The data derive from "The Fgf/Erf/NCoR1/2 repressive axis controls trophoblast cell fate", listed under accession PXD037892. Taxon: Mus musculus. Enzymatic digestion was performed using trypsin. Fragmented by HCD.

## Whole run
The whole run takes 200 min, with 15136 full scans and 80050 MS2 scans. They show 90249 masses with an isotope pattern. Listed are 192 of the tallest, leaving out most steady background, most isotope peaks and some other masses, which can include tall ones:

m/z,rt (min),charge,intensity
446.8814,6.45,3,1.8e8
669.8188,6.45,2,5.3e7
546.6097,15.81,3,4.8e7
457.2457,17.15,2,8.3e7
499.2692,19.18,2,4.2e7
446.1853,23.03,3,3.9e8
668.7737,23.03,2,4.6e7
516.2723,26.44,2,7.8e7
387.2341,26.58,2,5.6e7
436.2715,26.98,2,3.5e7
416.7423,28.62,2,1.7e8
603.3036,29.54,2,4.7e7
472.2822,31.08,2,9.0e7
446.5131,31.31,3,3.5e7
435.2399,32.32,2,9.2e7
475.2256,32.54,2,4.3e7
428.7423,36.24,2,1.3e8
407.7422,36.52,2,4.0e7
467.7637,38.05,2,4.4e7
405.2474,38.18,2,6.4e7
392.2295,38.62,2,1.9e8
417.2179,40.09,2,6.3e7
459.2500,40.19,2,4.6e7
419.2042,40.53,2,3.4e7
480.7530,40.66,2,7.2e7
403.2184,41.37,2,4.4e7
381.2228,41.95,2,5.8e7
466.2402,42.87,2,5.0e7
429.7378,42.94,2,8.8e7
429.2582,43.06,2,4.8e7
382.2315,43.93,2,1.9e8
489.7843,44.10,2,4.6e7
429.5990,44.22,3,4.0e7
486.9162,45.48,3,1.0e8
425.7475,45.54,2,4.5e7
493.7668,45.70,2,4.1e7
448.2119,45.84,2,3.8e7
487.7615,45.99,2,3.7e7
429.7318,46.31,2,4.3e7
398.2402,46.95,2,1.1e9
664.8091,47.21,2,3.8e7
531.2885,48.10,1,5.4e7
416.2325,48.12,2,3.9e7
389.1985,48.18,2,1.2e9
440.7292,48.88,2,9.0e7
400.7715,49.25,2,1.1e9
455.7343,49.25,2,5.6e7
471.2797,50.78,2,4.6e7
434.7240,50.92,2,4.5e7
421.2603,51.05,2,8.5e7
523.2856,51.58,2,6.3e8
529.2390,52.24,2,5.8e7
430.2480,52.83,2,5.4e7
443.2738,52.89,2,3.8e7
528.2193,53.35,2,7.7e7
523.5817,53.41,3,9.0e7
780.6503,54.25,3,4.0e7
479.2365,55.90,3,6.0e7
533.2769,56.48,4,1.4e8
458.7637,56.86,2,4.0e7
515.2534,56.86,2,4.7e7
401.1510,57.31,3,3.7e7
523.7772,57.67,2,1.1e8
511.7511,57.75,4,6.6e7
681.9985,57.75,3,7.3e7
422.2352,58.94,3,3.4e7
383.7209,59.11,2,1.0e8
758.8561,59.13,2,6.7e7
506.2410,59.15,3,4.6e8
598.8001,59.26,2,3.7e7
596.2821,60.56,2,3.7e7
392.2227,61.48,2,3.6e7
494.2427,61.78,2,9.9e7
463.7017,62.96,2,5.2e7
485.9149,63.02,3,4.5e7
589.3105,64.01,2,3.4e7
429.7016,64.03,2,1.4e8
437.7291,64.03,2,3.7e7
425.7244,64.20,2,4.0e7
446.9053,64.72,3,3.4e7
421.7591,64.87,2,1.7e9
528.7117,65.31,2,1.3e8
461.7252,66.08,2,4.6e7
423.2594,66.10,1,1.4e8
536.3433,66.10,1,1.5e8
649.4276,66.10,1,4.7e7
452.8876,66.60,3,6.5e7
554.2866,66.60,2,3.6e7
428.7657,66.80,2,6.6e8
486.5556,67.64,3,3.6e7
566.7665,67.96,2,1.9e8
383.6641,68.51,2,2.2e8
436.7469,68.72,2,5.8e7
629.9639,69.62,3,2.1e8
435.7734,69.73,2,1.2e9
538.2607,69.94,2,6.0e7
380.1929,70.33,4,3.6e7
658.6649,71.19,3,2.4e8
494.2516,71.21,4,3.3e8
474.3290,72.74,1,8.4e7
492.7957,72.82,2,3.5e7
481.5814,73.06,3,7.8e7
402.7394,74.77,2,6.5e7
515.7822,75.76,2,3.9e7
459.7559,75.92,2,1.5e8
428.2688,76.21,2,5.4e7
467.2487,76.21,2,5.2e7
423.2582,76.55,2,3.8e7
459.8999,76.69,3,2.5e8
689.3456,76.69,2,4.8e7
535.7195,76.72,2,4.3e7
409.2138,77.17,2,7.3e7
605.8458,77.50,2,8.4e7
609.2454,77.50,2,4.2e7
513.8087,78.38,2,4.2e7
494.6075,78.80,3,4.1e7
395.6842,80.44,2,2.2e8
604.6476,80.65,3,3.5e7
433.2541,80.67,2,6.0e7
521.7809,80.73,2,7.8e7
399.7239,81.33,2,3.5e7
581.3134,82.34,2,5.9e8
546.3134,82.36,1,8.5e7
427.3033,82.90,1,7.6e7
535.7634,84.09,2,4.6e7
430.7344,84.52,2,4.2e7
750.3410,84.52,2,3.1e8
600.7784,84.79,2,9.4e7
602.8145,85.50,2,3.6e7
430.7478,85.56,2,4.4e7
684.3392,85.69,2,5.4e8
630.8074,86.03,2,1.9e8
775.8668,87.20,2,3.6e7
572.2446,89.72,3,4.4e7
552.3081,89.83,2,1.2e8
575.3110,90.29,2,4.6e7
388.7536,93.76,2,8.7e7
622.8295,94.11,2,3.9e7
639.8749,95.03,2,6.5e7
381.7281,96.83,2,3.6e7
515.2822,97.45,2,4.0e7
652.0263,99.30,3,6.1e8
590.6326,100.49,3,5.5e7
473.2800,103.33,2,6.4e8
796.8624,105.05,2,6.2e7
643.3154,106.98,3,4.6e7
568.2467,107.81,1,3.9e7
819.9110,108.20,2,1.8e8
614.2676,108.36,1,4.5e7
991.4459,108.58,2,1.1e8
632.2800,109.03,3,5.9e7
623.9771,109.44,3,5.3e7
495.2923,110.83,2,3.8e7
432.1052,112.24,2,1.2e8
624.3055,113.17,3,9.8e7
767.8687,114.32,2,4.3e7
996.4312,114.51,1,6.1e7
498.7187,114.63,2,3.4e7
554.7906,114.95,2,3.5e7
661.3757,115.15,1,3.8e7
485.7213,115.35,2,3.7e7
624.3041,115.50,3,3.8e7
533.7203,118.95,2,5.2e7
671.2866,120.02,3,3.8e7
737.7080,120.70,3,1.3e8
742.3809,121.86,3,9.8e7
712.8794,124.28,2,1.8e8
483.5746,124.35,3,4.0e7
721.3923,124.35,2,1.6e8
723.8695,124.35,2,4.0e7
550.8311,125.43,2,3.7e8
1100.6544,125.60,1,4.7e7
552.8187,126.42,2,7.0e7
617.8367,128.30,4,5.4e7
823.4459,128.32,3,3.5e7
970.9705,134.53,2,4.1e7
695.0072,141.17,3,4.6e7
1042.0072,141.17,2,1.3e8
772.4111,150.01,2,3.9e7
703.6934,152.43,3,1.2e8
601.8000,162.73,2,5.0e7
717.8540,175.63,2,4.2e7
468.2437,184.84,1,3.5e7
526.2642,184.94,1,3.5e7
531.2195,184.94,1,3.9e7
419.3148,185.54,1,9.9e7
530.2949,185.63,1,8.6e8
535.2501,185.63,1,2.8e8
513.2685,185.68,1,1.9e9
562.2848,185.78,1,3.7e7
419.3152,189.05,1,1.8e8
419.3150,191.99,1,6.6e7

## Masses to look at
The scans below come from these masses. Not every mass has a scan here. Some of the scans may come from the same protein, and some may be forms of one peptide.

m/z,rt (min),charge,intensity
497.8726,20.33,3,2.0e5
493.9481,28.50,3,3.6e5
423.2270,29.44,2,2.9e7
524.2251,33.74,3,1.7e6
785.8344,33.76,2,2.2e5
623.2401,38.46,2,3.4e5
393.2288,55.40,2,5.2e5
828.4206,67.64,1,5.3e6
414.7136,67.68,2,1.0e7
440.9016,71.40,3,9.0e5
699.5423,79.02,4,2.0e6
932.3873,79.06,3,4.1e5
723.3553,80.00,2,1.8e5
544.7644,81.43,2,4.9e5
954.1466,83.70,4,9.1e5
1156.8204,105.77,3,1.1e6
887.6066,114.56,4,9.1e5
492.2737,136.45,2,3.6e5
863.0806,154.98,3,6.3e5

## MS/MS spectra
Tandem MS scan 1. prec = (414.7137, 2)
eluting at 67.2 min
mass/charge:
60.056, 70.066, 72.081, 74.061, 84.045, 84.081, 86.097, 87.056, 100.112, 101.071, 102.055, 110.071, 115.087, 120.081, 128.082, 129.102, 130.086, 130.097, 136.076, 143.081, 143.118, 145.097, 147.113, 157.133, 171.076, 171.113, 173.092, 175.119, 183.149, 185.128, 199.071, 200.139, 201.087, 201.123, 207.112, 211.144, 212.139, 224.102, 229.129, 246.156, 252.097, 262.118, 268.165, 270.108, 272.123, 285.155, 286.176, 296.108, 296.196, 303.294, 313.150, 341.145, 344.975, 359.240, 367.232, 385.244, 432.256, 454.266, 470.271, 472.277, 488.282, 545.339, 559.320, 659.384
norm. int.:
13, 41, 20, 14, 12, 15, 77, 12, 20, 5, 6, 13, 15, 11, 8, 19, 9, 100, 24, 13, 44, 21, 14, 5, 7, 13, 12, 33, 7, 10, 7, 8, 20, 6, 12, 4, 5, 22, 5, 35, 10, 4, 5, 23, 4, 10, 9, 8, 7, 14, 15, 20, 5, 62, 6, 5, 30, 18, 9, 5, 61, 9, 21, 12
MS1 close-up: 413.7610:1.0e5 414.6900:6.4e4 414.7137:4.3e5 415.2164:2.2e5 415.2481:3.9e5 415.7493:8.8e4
Interpretation: [Gln->pyro-Glu]-QASAEAIR
Posterior probability: 90%
Next best: n/a
Fragment matches: 175.12 y1; 359.24 y3; 488.28 y4; 559.32 y5; 270.11 b3; 341.15 b4; 470.27 y4-H2O; 252.10 b3-H2O; 84.05 a1; 313.15 a4; 272.12 int. AEA; 86.10 L/I immonium; 101.07 Q immonium; 102.06 E immonium

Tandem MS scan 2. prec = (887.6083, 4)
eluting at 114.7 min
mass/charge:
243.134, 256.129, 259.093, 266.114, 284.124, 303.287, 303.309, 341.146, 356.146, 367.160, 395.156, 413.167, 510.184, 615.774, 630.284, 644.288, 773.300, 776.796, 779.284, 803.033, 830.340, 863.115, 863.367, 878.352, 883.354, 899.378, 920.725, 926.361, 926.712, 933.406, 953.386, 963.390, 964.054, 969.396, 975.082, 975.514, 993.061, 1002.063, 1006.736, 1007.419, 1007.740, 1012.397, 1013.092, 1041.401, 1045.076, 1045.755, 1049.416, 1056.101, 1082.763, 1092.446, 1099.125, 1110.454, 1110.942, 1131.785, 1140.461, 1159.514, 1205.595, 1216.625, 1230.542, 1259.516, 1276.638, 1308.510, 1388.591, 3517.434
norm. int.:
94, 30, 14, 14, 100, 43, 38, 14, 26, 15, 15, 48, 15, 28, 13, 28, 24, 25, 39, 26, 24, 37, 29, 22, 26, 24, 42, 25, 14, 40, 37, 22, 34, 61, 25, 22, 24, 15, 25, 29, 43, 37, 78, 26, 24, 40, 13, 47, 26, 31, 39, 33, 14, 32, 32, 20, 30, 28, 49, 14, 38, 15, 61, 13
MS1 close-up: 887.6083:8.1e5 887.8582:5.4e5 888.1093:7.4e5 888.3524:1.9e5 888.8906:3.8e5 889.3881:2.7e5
Interpretation: GPEENYSRPEAPNEFYDGDHDNDKES[Phospho]DVEI
Posterior probability: 80%
Next best: another sequence or form (confidence 20%)
Fragment matches: 899.38 y7; 776.80 y13²⁺; 773.30 y19³⁺; 953.39 y24³⁺; 1007.74 y25³⁺; 1045.76 y26³⁺; 1131.79 y28³⁺; 284.12 b3; 413.17 b4; 933.41 b8; 1159.51 b10; 1230.54 b11; 615.77 b11²⁺; 969.40 b25³⁺; 243.13 y2-H2O; 266.11 b3-H2O; 395.16 b4-H2O; 510.18 b5-NH3; 256.13 a3; 863.12 precursor-H3PO4⁴⁺; 883.35 precursor-NH3⁴⁺; 259.09 int. EE; 341.15 int. PNE; 356.15 int. PEE; 863.37 precursor-H3PO4⁴⁺ iso1

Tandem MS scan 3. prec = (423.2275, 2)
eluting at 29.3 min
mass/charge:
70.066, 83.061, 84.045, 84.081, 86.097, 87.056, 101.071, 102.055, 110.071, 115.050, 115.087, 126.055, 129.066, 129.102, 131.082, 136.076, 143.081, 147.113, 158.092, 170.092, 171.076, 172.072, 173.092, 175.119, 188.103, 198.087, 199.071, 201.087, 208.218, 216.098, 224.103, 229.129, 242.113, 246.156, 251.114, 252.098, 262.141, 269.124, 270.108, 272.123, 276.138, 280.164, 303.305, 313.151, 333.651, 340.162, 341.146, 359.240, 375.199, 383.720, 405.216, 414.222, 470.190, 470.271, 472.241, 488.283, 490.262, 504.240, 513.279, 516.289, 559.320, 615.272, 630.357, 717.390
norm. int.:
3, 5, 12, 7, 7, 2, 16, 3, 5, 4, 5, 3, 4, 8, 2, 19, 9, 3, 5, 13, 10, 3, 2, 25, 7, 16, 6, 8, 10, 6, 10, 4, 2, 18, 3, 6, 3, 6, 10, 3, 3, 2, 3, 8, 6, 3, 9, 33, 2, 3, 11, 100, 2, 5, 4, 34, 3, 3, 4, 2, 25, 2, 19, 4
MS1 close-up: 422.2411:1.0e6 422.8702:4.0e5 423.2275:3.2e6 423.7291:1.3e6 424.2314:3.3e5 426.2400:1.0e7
Interpretation: QSAAEAIR
Posterior probability: 75%
Next best: another sequence or form (confidence 25%)
Fragment matches: 175.12 y1; 359.24 y3; 488.28 y4; 559.32 y5; 280.16 y5²⁺; 630.36 y6; 717.39 y7; 216.10 b2; 158.09 y1-NH3; 470.27 y4-H2O; 198.09 b2-H2O; 199.07 b2-NH3; 269.12 b3-H2O; 270.11 b3-NH3; 340.16 b4-H2O; 341.15 b4-NH3; 470.19 b5-NH3; 101.07 a1; 188.10 a2; 414.22 precursor-H2O²⁺; 115.09 int. AA-CO; 143.08 int. AA; 173.09 int. AE-CO; 201.09 int. AE; 272.12 int. AAE; 84.05 E-H2O immonium; 86.10 L/I immonium; 102.06 E immonium

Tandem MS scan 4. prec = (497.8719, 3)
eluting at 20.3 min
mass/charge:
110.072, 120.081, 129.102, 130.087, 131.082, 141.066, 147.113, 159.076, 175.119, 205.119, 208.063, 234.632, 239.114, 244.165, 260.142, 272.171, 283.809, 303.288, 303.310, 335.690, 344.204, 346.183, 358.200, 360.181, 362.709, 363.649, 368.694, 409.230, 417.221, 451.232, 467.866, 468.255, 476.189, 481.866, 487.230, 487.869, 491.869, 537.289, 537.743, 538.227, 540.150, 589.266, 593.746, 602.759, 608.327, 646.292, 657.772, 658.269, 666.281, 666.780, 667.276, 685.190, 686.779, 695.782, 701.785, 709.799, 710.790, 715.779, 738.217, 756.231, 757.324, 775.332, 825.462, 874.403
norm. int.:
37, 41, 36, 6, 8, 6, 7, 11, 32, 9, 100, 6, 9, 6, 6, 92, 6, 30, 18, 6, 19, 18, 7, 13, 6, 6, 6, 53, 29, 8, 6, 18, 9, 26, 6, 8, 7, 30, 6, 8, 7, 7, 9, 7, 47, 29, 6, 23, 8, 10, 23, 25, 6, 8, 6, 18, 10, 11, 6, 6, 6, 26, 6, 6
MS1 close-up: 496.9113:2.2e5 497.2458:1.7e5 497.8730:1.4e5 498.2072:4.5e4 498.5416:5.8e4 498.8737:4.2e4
Interpretation: not identified
A peptide near this m/z would explain some peaks: KTTHFVEGGDAGNR, charge 3, m/z 496.91; its peaks: 175.12 y1; 346.18 y3; 417.22 y4; 468.26 b4; 589.27 y6; 646.29 y7; 775.33 y8; 874.40 y9

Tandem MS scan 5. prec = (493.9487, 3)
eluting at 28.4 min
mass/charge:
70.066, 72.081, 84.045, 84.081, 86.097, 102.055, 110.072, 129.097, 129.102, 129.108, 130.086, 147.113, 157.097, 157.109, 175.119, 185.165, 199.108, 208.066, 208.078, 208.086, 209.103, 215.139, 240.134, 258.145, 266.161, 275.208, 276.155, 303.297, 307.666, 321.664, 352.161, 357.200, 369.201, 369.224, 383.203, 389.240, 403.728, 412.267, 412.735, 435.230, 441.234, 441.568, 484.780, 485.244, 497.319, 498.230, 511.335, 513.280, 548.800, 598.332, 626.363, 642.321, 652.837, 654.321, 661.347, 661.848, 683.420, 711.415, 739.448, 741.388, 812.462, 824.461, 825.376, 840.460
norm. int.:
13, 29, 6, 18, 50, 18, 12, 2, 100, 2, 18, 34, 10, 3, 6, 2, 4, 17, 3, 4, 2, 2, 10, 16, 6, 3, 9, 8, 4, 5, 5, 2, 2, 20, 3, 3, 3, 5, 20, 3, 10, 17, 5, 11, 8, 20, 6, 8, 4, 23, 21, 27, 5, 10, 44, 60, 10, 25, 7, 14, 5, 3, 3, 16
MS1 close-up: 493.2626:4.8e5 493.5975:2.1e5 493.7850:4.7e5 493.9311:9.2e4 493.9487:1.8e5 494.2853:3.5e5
Interpretation: LRNEEVIDVHKK
Posterior probability: 99%
Next best: n/a
Fragment matches: 147.11 y1; 275.21 y2; 412.27 y3; 511.34 y4; 626.36 y5; 739.45 y6; 548.80 y9²⁺; 513.28 b4; 642.32 b5; 321.66 b5²⁺; 741.39 b6; 129.10 y1-H2O; 130.09 y1-NH3; 352.16 int. DVH; 72.08 V immonium; 84.05 E-H2O immonium; 84.08 K-NH3 immonium; 86.10 L/I immonium; 102.06 E immonium; 110.07 H immonium
Further peaks fit a co-eluting peptide: GVPERDPTEKPPR, charge 3, m/z 493.26; its peaks: 157.10 b2; 175.12 y1; 369.22 y3; 497.32 y4; 654.32 b6; 824.46 y7

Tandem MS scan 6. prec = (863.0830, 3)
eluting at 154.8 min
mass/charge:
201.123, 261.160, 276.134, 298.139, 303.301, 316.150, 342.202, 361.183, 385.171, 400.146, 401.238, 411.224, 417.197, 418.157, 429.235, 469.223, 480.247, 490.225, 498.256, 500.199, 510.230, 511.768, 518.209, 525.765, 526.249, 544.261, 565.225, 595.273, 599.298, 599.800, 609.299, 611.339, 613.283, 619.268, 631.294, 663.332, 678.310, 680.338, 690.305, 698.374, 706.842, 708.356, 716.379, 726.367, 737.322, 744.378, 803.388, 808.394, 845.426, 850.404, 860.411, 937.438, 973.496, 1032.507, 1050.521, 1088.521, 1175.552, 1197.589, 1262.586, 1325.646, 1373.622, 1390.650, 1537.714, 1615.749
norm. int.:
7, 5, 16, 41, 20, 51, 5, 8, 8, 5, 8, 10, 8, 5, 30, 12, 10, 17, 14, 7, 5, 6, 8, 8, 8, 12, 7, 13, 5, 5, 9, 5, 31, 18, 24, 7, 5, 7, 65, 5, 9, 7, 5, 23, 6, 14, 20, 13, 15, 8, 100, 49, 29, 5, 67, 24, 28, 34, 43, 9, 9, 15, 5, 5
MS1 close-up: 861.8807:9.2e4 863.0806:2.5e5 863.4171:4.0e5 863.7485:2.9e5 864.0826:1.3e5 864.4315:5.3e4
Interpretation: SIGDHVAQELFQSSDLGIAEEADR
Posterior probability: 99%
Next best: n/a
Fragment matches: 361.18 y3; 490.23 y4; 619.27 y5; 690.31 y6; 803.39 y7; 860.41 y8; 973.50 y9; 1088.52 y10; 1175.55 y11; 1262.59 y12; 1390.65 y13; 1537.71 y14; 201.12 b2; 510.23 b5; 609.30 b6; 680.34 b7; 808.39 b8; 937.44 b9; 469.22 b9²⁺; 1050.52 b10; 525.77 b10²⁺; 1197.59 b11; 599.30 b11²⁺; 1325.65 b12; 663.33 b12²⁺; 706.84 b13²⁺; 1373.62 y13-NH3; 1032.51 b10-H2O; 261.16 int. LF; 276.13 int. FQ; 298.14 int. SDL-H2O; 316.15 int. SDL; 418.16 int. QSSD; 599.80 b11²⁺ iso1

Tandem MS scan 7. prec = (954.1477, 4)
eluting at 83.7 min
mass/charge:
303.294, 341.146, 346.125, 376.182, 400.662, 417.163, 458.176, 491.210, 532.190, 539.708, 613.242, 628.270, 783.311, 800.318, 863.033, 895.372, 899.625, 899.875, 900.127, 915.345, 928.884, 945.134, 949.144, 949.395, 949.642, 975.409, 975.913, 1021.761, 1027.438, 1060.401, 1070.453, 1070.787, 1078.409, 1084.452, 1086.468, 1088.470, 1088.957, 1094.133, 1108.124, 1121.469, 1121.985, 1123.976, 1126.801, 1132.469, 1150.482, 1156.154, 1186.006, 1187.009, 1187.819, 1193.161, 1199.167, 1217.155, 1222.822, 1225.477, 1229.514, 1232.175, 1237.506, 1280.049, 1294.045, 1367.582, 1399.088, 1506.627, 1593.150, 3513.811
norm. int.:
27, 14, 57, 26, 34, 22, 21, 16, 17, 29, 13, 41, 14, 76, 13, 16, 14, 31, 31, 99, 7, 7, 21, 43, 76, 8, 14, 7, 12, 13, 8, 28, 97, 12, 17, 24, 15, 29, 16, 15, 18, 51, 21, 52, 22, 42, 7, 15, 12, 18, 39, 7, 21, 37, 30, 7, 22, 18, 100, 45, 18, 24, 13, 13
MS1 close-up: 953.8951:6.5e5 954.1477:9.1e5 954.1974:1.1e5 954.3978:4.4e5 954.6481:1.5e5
Interpretation: TDEADAEERGPEENYSRPEAPNEFYDGDHDNDK with an M+2 precursor
Posterior probability: 99%
Next best: n/a
Fragment matches: 376.18 y3; 491.21 y4; 628.27 y5; 800.32 y7; 400.66 y7²⁺; 915.35 y8; 458.18 y8²⁺; 1078.41 y9; 539.71 y9²⁺; 1225.48 y10; 613.24 y10²⁺; 783.31 y13²⁺; 1027.44 y26³⁺; 1070.45 y27³⁺; 1094.13 y28³⁺; 1132.47 y29³⁺; 1156.15 y30³⁺; 1199.17 y31³⁺; 899.63 y31⁴⁺; 1237.51 y32³⁺; 346.13 b3; 417.16 b4; 532.19 b5; 975.41 b17²⁺; 1123.98 b20²⁺; 1229.51 b22²⁺; 1294.05 b23²⁺; 863.03 b23³⁺; 1367.58 b24²⁺; 1506.63 b26²⁺; 1060.40 y9-H2O; 949.14 precursor-H2O⁴⁺; 949.40 precursor-NH3⁴⁺; 341.15 int. PNE; 899.88 y31⁴⁺ iso1; 900.13 y31⁴⁺ iso2; 949.64 precursor-NH3⁴⁺ iso1; 975.91 b17²⁺ iso1; 1070.79 y27³⁺ iso1

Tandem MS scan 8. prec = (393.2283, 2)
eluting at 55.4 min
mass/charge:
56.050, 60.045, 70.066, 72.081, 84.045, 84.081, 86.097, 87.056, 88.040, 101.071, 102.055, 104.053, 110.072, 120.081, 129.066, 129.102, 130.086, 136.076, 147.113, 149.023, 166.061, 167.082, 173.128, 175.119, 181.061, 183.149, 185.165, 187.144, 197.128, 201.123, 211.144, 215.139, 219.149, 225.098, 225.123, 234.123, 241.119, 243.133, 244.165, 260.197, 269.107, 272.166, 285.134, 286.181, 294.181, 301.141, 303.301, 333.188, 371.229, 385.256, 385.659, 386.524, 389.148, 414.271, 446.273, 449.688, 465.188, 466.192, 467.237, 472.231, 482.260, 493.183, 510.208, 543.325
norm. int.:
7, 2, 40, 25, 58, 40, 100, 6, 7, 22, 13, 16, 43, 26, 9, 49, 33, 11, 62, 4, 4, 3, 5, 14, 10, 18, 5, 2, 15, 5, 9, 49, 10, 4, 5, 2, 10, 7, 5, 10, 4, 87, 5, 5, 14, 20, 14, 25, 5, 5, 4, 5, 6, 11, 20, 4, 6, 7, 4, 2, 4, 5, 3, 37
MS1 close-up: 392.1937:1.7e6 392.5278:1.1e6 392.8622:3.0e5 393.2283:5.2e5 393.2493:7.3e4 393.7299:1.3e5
Interpretation: ELPLASR
Posterior probability: 90%
Next best: n/a
Fragment matches: 175.12 y1; 333.19 y3; 446.27 y4; 543.33 y5; 272.17 y5²⁺; 243.13 b2; 225.12 b2-H2O; 102.06 a1; 215.14 a2; 60.05 S immonium; 70.07 P immonium; 84.05 E-H2O immonium; 86.10 L/I immonium

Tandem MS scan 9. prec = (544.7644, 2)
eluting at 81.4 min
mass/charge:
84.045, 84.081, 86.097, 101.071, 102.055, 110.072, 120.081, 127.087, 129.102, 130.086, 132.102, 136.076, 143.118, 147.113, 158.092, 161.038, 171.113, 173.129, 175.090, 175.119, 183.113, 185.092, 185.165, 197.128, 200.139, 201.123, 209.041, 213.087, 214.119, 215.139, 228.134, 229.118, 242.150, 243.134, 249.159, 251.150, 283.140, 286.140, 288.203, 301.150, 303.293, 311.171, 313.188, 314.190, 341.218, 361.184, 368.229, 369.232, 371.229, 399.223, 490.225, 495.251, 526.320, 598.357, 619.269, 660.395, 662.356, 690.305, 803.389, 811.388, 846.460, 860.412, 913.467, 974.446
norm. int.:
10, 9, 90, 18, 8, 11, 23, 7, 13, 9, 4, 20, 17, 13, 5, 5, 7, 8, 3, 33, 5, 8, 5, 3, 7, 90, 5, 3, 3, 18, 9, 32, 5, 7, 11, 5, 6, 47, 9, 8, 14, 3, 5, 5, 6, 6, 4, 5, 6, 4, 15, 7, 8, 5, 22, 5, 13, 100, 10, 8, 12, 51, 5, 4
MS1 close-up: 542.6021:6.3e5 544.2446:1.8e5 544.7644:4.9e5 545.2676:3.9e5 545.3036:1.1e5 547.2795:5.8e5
Against scan 6, the neutral mass is about 1498.71 Da lighter. The peaks in common include that scan's y3, y4, y5, y6, y7 and y8.
Interpretation: DLGIAEEADR
Posterior probability: 99%
Next best: n/a
Fragment matches: 175.12 y1; 361.18 y3; 490.23 y4; 619.27 y5; 690.31 y6; 803.39 y7; 860.41 y8; 229.12 b2; 286.14 b3; 399.22 b4; 158.09 y1-NH3; 201.12 a2; 371.23 a4; 143.12 int. LG-CO; 171.11 int. LG; 242.15 int. GIA; 84.05 E-H2O immonium; 86.10 L/I immonium; 102.06 E immonium

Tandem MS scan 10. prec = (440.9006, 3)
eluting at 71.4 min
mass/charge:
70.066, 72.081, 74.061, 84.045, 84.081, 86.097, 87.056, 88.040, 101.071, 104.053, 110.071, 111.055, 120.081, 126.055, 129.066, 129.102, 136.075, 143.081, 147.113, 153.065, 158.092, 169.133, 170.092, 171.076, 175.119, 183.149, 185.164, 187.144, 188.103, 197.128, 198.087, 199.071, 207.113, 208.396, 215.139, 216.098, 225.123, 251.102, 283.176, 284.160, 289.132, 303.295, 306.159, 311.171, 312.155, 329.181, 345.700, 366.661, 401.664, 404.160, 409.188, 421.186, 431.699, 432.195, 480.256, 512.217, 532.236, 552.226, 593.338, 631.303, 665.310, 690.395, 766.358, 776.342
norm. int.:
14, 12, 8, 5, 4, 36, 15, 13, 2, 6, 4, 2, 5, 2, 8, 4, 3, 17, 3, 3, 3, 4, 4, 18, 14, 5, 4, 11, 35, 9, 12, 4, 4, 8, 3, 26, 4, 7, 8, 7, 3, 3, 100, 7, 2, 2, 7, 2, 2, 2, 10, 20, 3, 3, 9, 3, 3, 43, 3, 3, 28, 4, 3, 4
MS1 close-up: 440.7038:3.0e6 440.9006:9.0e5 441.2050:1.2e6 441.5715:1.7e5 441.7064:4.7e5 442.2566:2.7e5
Interpretation: KGDGSSVPLSFAR
Posterior probability: 90%
Next best: n/a
Fragment matches: 175.12 y1; 480.26 y4; 593.34 y5; 690.40 y6; 345.70 y6²⁺; 532.24 b6; 631.30 b7; 158.09 y1-NH3; 171.08 b4-NH3²⁺; 284.16 int. SVP; 70.07 P immonium; 72.08 V immonium; 84.08 K-NH3 immonium; 86.10 L/I immonium; 88.04 D immonium; 120.08 F immonium
Further peaks fit a co-eluting peptide: NTLMDMR, charge 2, m/z 440.70; its peaks: 216.10 b2; 306.16 y2; 329.18 b3; 421.19 y3; 552.23 y4; 665.31 y5; 766.36 y6

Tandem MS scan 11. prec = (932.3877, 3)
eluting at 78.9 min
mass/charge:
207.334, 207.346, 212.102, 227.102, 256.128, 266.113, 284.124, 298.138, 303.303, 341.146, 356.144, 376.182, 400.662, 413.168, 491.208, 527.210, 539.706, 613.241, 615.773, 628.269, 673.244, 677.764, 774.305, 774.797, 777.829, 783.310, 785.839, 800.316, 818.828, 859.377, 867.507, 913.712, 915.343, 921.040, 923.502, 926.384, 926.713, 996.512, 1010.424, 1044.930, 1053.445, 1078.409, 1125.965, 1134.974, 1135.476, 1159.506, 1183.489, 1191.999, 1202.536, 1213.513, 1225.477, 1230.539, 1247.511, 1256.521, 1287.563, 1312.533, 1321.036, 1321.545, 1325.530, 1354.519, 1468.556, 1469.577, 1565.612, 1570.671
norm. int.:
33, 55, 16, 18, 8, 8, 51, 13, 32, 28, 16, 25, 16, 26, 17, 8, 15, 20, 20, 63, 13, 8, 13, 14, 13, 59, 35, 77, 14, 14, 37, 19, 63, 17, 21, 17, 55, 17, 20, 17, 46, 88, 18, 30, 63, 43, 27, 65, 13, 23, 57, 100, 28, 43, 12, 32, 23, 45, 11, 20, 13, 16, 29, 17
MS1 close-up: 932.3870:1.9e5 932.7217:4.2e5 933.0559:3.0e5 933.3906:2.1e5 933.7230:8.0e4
Interpretation: GPEENYSRPEAPNEFYDGDHDNDK
Posterior probability: 99%
Next best: n/a
Fragment matches: 376.18 y3; 491.21 y4; 628.27 y5; 800.32 y7; 400.66 y7²⁺; 915.34 y8; 1078.41 y9; 539.71 y9²⁺; 1225.48 y10; 613.24 y10²⁺; 1354.52 y11; 677.76 y11²⁺; 1468.56 y12; 1565.61 y13; 783.31 y13²⁺; 818.83 y14²⁺; 1053.45 y18²⁺; 1134.97 y19²⁺; 1192.00 y20²⁺; 1256.52 y21²⁺; 1321.04 y22²⁺; 284.12 b3; 413.17 b4; 527.21 b5; 1159.51 b10; 1230.54 b11; 615.77 b11²⁺; 1570.67 b14; 785.84 b14²⁺; 859.38 b15²⁺; 774.31 y13-H2O²⁺; 774.80 y13-NH3²⁺; 1044.93 y18-NH3²⁺; 1125.97 y19-H2O²⁺; 1183.49 y20-NH3²⁺; 1247.51 y21-H2O²⁺; 1312.53 y22-NH3²⁺; 266.11 b3-H2O; 673.24 b6-NH3; 1213.51 b11-NH3; 256.13 a3; 1202.54 a11; 926.38 precursor-H2O³⁺; 926.71 precursor-NH3³⁺; 212.10 int. PN; 227.10 int. PE; 298.14 int. PEA; 341.15 int. PNE; 356.14 int. PEE; 1135.48 y19²⁺ iso1; 1321.55 y22²⁺ iso1

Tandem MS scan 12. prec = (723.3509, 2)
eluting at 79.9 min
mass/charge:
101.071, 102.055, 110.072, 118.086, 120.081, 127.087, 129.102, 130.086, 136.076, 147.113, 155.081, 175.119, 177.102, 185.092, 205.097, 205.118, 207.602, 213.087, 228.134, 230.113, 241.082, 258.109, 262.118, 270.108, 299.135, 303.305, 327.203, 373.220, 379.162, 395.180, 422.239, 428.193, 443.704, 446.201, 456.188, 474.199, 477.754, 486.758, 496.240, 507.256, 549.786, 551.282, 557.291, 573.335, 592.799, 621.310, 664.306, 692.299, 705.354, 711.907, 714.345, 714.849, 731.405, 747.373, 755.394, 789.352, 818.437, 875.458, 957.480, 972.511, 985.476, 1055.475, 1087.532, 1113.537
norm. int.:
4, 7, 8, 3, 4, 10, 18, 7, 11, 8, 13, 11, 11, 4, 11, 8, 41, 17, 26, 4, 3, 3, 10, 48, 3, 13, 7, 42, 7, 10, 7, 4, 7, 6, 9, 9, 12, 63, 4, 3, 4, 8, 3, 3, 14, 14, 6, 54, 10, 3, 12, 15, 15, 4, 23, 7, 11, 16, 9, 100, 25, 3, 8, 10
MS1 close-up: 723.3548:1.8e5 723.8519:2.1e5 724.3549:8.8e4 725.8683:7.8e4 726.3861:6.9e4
Interpretation: GFGPDPGSGTTVPTR
Posterior probability: 99%
Next best: n/a
Fragment matches: 175.12 y1; 373.22 y3; 573.34 y5; 731.41 y7; 818.44 y8; 875.46 y9; 972.51 y10; 486.76 y10²⁺; 1087.53 y11; 592.80 y12²⁺; 621.31 y13²⁺; 205.10 b2; 262.12 b3; 474.20 b5; 477.75 y10-H2O²⁺; 456.19 b5-H2O; 1055.48 b12-H2O; 177.10 a2; 446.20 a5; 714.35 precursor-H2O²⁺; 127.09 int. GP-CO; 155.08 int. GP; 185.09 int. PD-CO; 213.09 int. PD; 270.11 int. GPD; 299.14 int. PGSG; 120.08 F immonium; 714.85 precursor-H2O²⁺ iso1

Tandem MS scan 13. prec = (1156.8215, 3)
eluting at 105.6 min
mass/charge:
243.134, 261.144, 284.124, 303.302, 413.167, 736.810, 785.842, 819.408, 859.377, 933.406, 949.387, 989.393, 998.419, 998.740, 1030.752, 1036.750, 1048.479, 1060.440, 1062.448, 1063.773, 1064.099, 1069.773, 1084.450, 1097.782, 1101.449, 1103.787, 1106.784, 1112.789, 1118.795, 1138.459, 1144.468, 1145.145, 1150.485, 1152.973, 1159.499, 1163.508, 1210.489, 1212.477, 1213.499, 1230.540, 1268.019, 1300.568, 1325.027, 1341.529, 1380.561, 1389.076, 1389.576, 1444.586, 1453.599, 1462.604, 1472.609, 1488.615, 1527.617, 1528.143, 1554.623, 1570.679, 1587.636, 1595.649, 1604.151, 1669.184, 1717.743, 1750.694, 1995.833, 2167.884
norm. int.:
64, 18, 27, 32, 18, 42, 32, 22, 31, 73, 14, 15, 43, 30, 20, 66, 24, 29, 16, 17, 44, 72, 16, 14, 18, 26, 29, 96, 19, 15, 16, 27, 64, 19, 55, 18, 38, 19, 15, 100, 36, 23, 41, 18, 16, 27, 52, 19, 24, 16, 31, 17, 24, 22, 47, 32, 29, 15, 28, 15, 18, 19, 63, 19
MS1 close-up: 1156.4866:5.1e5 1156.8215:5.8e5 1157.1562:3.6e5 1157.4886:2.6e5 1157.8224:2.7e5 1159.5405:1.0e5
Interpretation: GPEENYSRPEAPNEFYDGDHDNDKESDVEI with an M+1 precursor
Posterior probability: 99%
Next best: n/a
Fragment matches: 261.14 y2; 819.41 y7; 1048.48 y9; 1163.51 y10; 1300.57 y11; 1472.61 y13; 736.81 y13²⁺; 1587.64 y14; 1750.69 y15; 949.39 y16²⁺; 1268.02 y22²⁺; 1528.14 y26²⁺; 284.12 b3; 413.17 b4; 933.41 b8; 1159.50 b10; 1230.54 b11; 1570.68 b14; 785.84 b14²⁺; 1717.74 b15; 859.38 b15²⁺; 1995.83 b17; 998.42 b17²⁺; 2167.88 b19; 1084.45 b19²⁺; 1152.97 b20²⁺; 1210.49 b21²⁺; 1325.03 b23²⁺; 1389.08 b24²⁺; 1453.60 b25²⁺; 1554.62 b27²⁺; 1604.15 b28²⁺; 243.13 y2-H2O; 1462.60 y25-NH3²⁺; 1213.50 b11-NH3; 1144.47 b20-NH3²⁺; 1380.56 b24-NH3²⁺; 1444.59 b25-H2O²⁺; 1595.65 b28-NH3²⁺; 1150.49 precursor-H2O³⁺; 1389.58 b24²⁺ iso1

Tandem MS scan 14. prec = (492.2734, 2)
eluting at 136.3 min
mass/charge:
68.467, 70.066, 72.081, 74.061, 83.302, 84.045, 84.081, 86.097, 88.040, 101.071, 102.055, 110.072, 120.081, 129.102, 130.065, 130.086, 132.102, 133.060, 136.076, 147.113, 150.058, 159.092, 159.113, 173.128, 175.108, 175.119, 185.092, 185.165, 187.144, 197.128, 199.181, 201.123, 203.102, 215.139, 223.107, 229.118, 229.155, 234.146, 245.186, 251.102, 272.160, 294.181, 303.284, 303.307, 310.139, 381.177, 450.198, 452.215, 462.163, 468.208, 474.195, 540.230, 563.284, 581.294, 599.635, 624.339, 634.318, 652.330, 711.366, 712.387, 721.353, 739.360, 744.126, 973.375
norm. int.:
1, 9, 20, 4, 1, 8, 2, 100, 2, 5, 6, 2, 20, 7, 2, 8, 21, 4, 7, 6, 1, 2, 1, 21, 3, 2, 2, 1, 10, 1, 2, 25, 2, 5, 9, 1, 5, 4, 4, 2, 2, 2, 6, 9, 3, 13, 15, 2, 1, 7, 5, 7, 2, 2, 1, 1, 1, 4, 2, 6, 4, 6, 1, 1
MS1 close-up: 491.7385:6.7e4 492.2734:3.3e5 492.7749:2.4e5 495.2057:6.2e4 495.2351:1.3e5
Interpretation: SLAPPDASIL
Posterior probability: 99%
Next best: n/a
Fragment matches: 132.10 y1; 245.19 y2; 712.39 y7; 201.12 b2; 272.16 b3; 581.29 b6; 652.33 b7; 739.36 b8; 563.28 b6-H2O; 634.32 b7-H2O; 721.35 b8-H2O; 173.13 a2; 624.34 a7; 711.37 a8; 310.14 int. PPD; 381.18 int. APPD; 468.21 int. PPDAS; 70.07 P immonium; 86.10 L/I immonium; 88.04 D immonium

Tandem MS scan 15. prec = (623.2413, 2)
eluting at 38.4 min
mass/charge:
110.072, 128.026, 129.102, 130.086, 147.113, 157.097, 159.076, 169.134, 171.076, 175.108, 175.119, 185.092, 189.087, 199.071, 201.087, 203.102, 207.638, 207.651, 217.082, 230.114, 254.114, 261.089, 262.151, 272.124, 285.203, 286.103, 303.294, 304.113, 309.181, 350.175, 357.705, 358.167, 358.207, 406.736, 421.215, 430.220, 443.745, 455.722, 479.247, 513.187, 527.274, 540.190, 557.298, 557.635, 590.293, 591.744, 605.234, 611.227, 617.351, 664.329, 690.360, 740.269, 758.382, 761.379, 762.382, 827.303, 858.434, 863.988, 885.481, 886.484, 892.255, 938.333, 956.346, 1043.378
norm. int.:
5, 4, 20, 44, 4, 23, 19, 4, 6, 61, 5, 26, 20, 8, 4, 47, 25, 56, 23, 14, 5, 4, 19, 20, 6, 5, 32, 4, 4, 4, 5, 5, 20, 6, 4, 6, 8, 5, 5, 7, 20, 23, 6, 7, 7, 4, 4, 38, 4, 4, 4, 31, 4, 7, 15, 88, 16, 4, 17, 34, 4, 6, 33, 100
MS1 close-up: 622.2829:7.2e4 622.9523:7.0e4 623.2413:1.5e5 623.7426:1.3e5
Interpretation: TTSESEAC[Methylthio]ESR
Posterior probability: 99%
Next best: n/a
Fragment matches: 175.12 y1; 262.15 y2; 540.19 y4; 611.23 y5; 740.27 y6; 827.30 y7; 956.35 y8; 1043.38 y9; 203.10 b2; 938.33 y8-H2O; 513.19 y9-H2O²⁺; 185.09 b2-H2O; 272.12 b3-H2O; 175.11 a2; 171.08 int. TS-H2O; 189.09 int. TS; 199.07 int. SE-H2O; 201.09 int. EA; 217.08 int. SE; 286.10 int. SES-H2O; 304.11 int. SES

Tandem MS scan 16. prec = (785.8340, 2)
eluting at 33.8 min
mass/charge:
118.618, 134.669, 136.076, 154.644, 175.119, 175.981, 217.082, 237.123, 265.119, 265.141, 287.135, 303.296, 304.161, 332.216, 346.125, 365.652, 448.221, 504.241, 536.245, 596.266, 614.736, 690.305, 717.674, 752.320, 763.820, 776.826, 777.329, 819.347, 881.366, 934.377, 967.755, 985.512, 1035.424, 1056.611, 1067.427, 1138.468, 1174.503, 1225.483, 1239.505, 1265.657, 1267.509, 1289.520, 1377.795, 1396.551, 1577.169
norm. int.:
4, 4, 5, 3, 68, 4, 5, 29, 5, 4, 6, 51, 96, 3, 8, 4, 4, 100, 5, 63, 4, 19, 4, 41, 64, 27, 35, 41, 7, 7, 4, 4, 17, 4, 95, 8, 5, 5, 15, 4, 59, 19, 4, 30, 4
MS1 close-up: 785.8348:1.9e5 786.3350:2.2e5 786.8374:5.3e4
Interpretation: TYDRTDEADAEER
Posterior probability: 99%
Next best: n/a
Fragment matches: 175.12 y1; 304.16 y2; 504.24 y4; 690.31 y6; 819.35 y7; 934.38 y8; 1035.42 y9; 596.27 y10²⁺; 265.12 b2; 536.25 b4; 752.32 b6; 881.37 b7; 1067.43 b9; 1138.47 b10; 1267.51 b11; 1396.55 b12; 287.14 y2-NH3; 1174.50 y10-NH3; 1289.52 y11-NH3; 237.12 a2; 1239.51 a11; 776.83 precursor-H2O²⁺; 777.33 precursor-NH3²⁺; 217.08 int. TD; 346.13 int. TDE; 136.08 Y immonium

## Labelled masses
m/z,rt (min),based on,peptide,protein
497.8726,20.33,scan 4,not assigned,-
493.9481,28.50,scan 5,LRNEEVIDVHKK,Nom1
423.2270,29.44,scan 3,QSAAEAIR (uncertain),-
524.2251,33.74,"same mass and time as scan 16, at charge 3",TYDRTDEADAEER,Hdac3
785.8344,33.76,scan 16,TYDRTDEADAEER,Hdac3
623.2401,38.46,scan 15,TTSESEAC[Methylthio]ESR,Nom1
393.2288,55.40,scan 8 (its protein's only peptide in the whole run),ELPLASR,Supv3l1 (rests on one peptide)
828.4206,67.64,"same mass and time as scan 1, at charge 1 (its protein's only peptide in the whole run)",[Gln->pyro-Glu]-QASAEAIR,Dnajb3 (rests on one peptide)
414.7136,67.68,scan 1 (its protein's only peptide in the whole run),[Gln->pyro-Glu]-QASAEAIR,Dnajb3 (rests on one peptide)
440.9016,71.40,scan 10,KGDGSSVPLSFAR,Nom1
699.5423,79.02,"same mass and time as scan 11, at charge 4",GPEENYSRPEAPNEFYDGDHDNDK,Hdac3
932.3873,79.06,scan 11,GPEENYSRPEAPNEFYDGDHDNDK,Hdac3
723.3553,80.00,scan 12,GFGPDPGSGTTVPTR,Senp3
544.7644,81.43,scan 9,DLGIAEEADR,Senp3
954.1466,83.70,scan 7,TDEADAEERGPEENYSRPEAPNEFYDGDHDNDK with an M+2 precursor,Hdac3
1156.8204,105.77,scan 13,GPEENYSRPEAPNEFYDGDHDNDKESDVEI with an M+1 precursor,Hdac3
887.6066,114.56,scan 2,GPEENYSRPEAPNEFYDGDHDNDKES[Phospho]DVEI (uncertain),"Hdac3, if the peptide is right"
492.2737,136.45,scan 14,SLAPPDASIL,Senp3
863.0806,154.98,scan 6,SIGDHVAQELFQSSDLGIAEEADR,Senp3

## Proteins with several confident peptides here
- Scans 5, 10 and 15: 3 peptides of Nucleolar MIF4G domain-containing protein 1 (Nom1, Q3UFM5). These scans cover residues 58-68, 205-217 and 338-349 of its 854 residues.
- Scans 6, 9, 12 and 14: 4 peptides of Sentrin-specific protease 3 (Senp3, Q9EP97). These scans cover residues 45-59, 254-263 and 269-292 of its 568 residues.
- Scans 7, 11, 13 and 16: 4 peptides of Histone deacetylase 3 (Hdac3, O88895). These scans cover residues 386-428 of its 428 residues. Scan 2 may belong here too.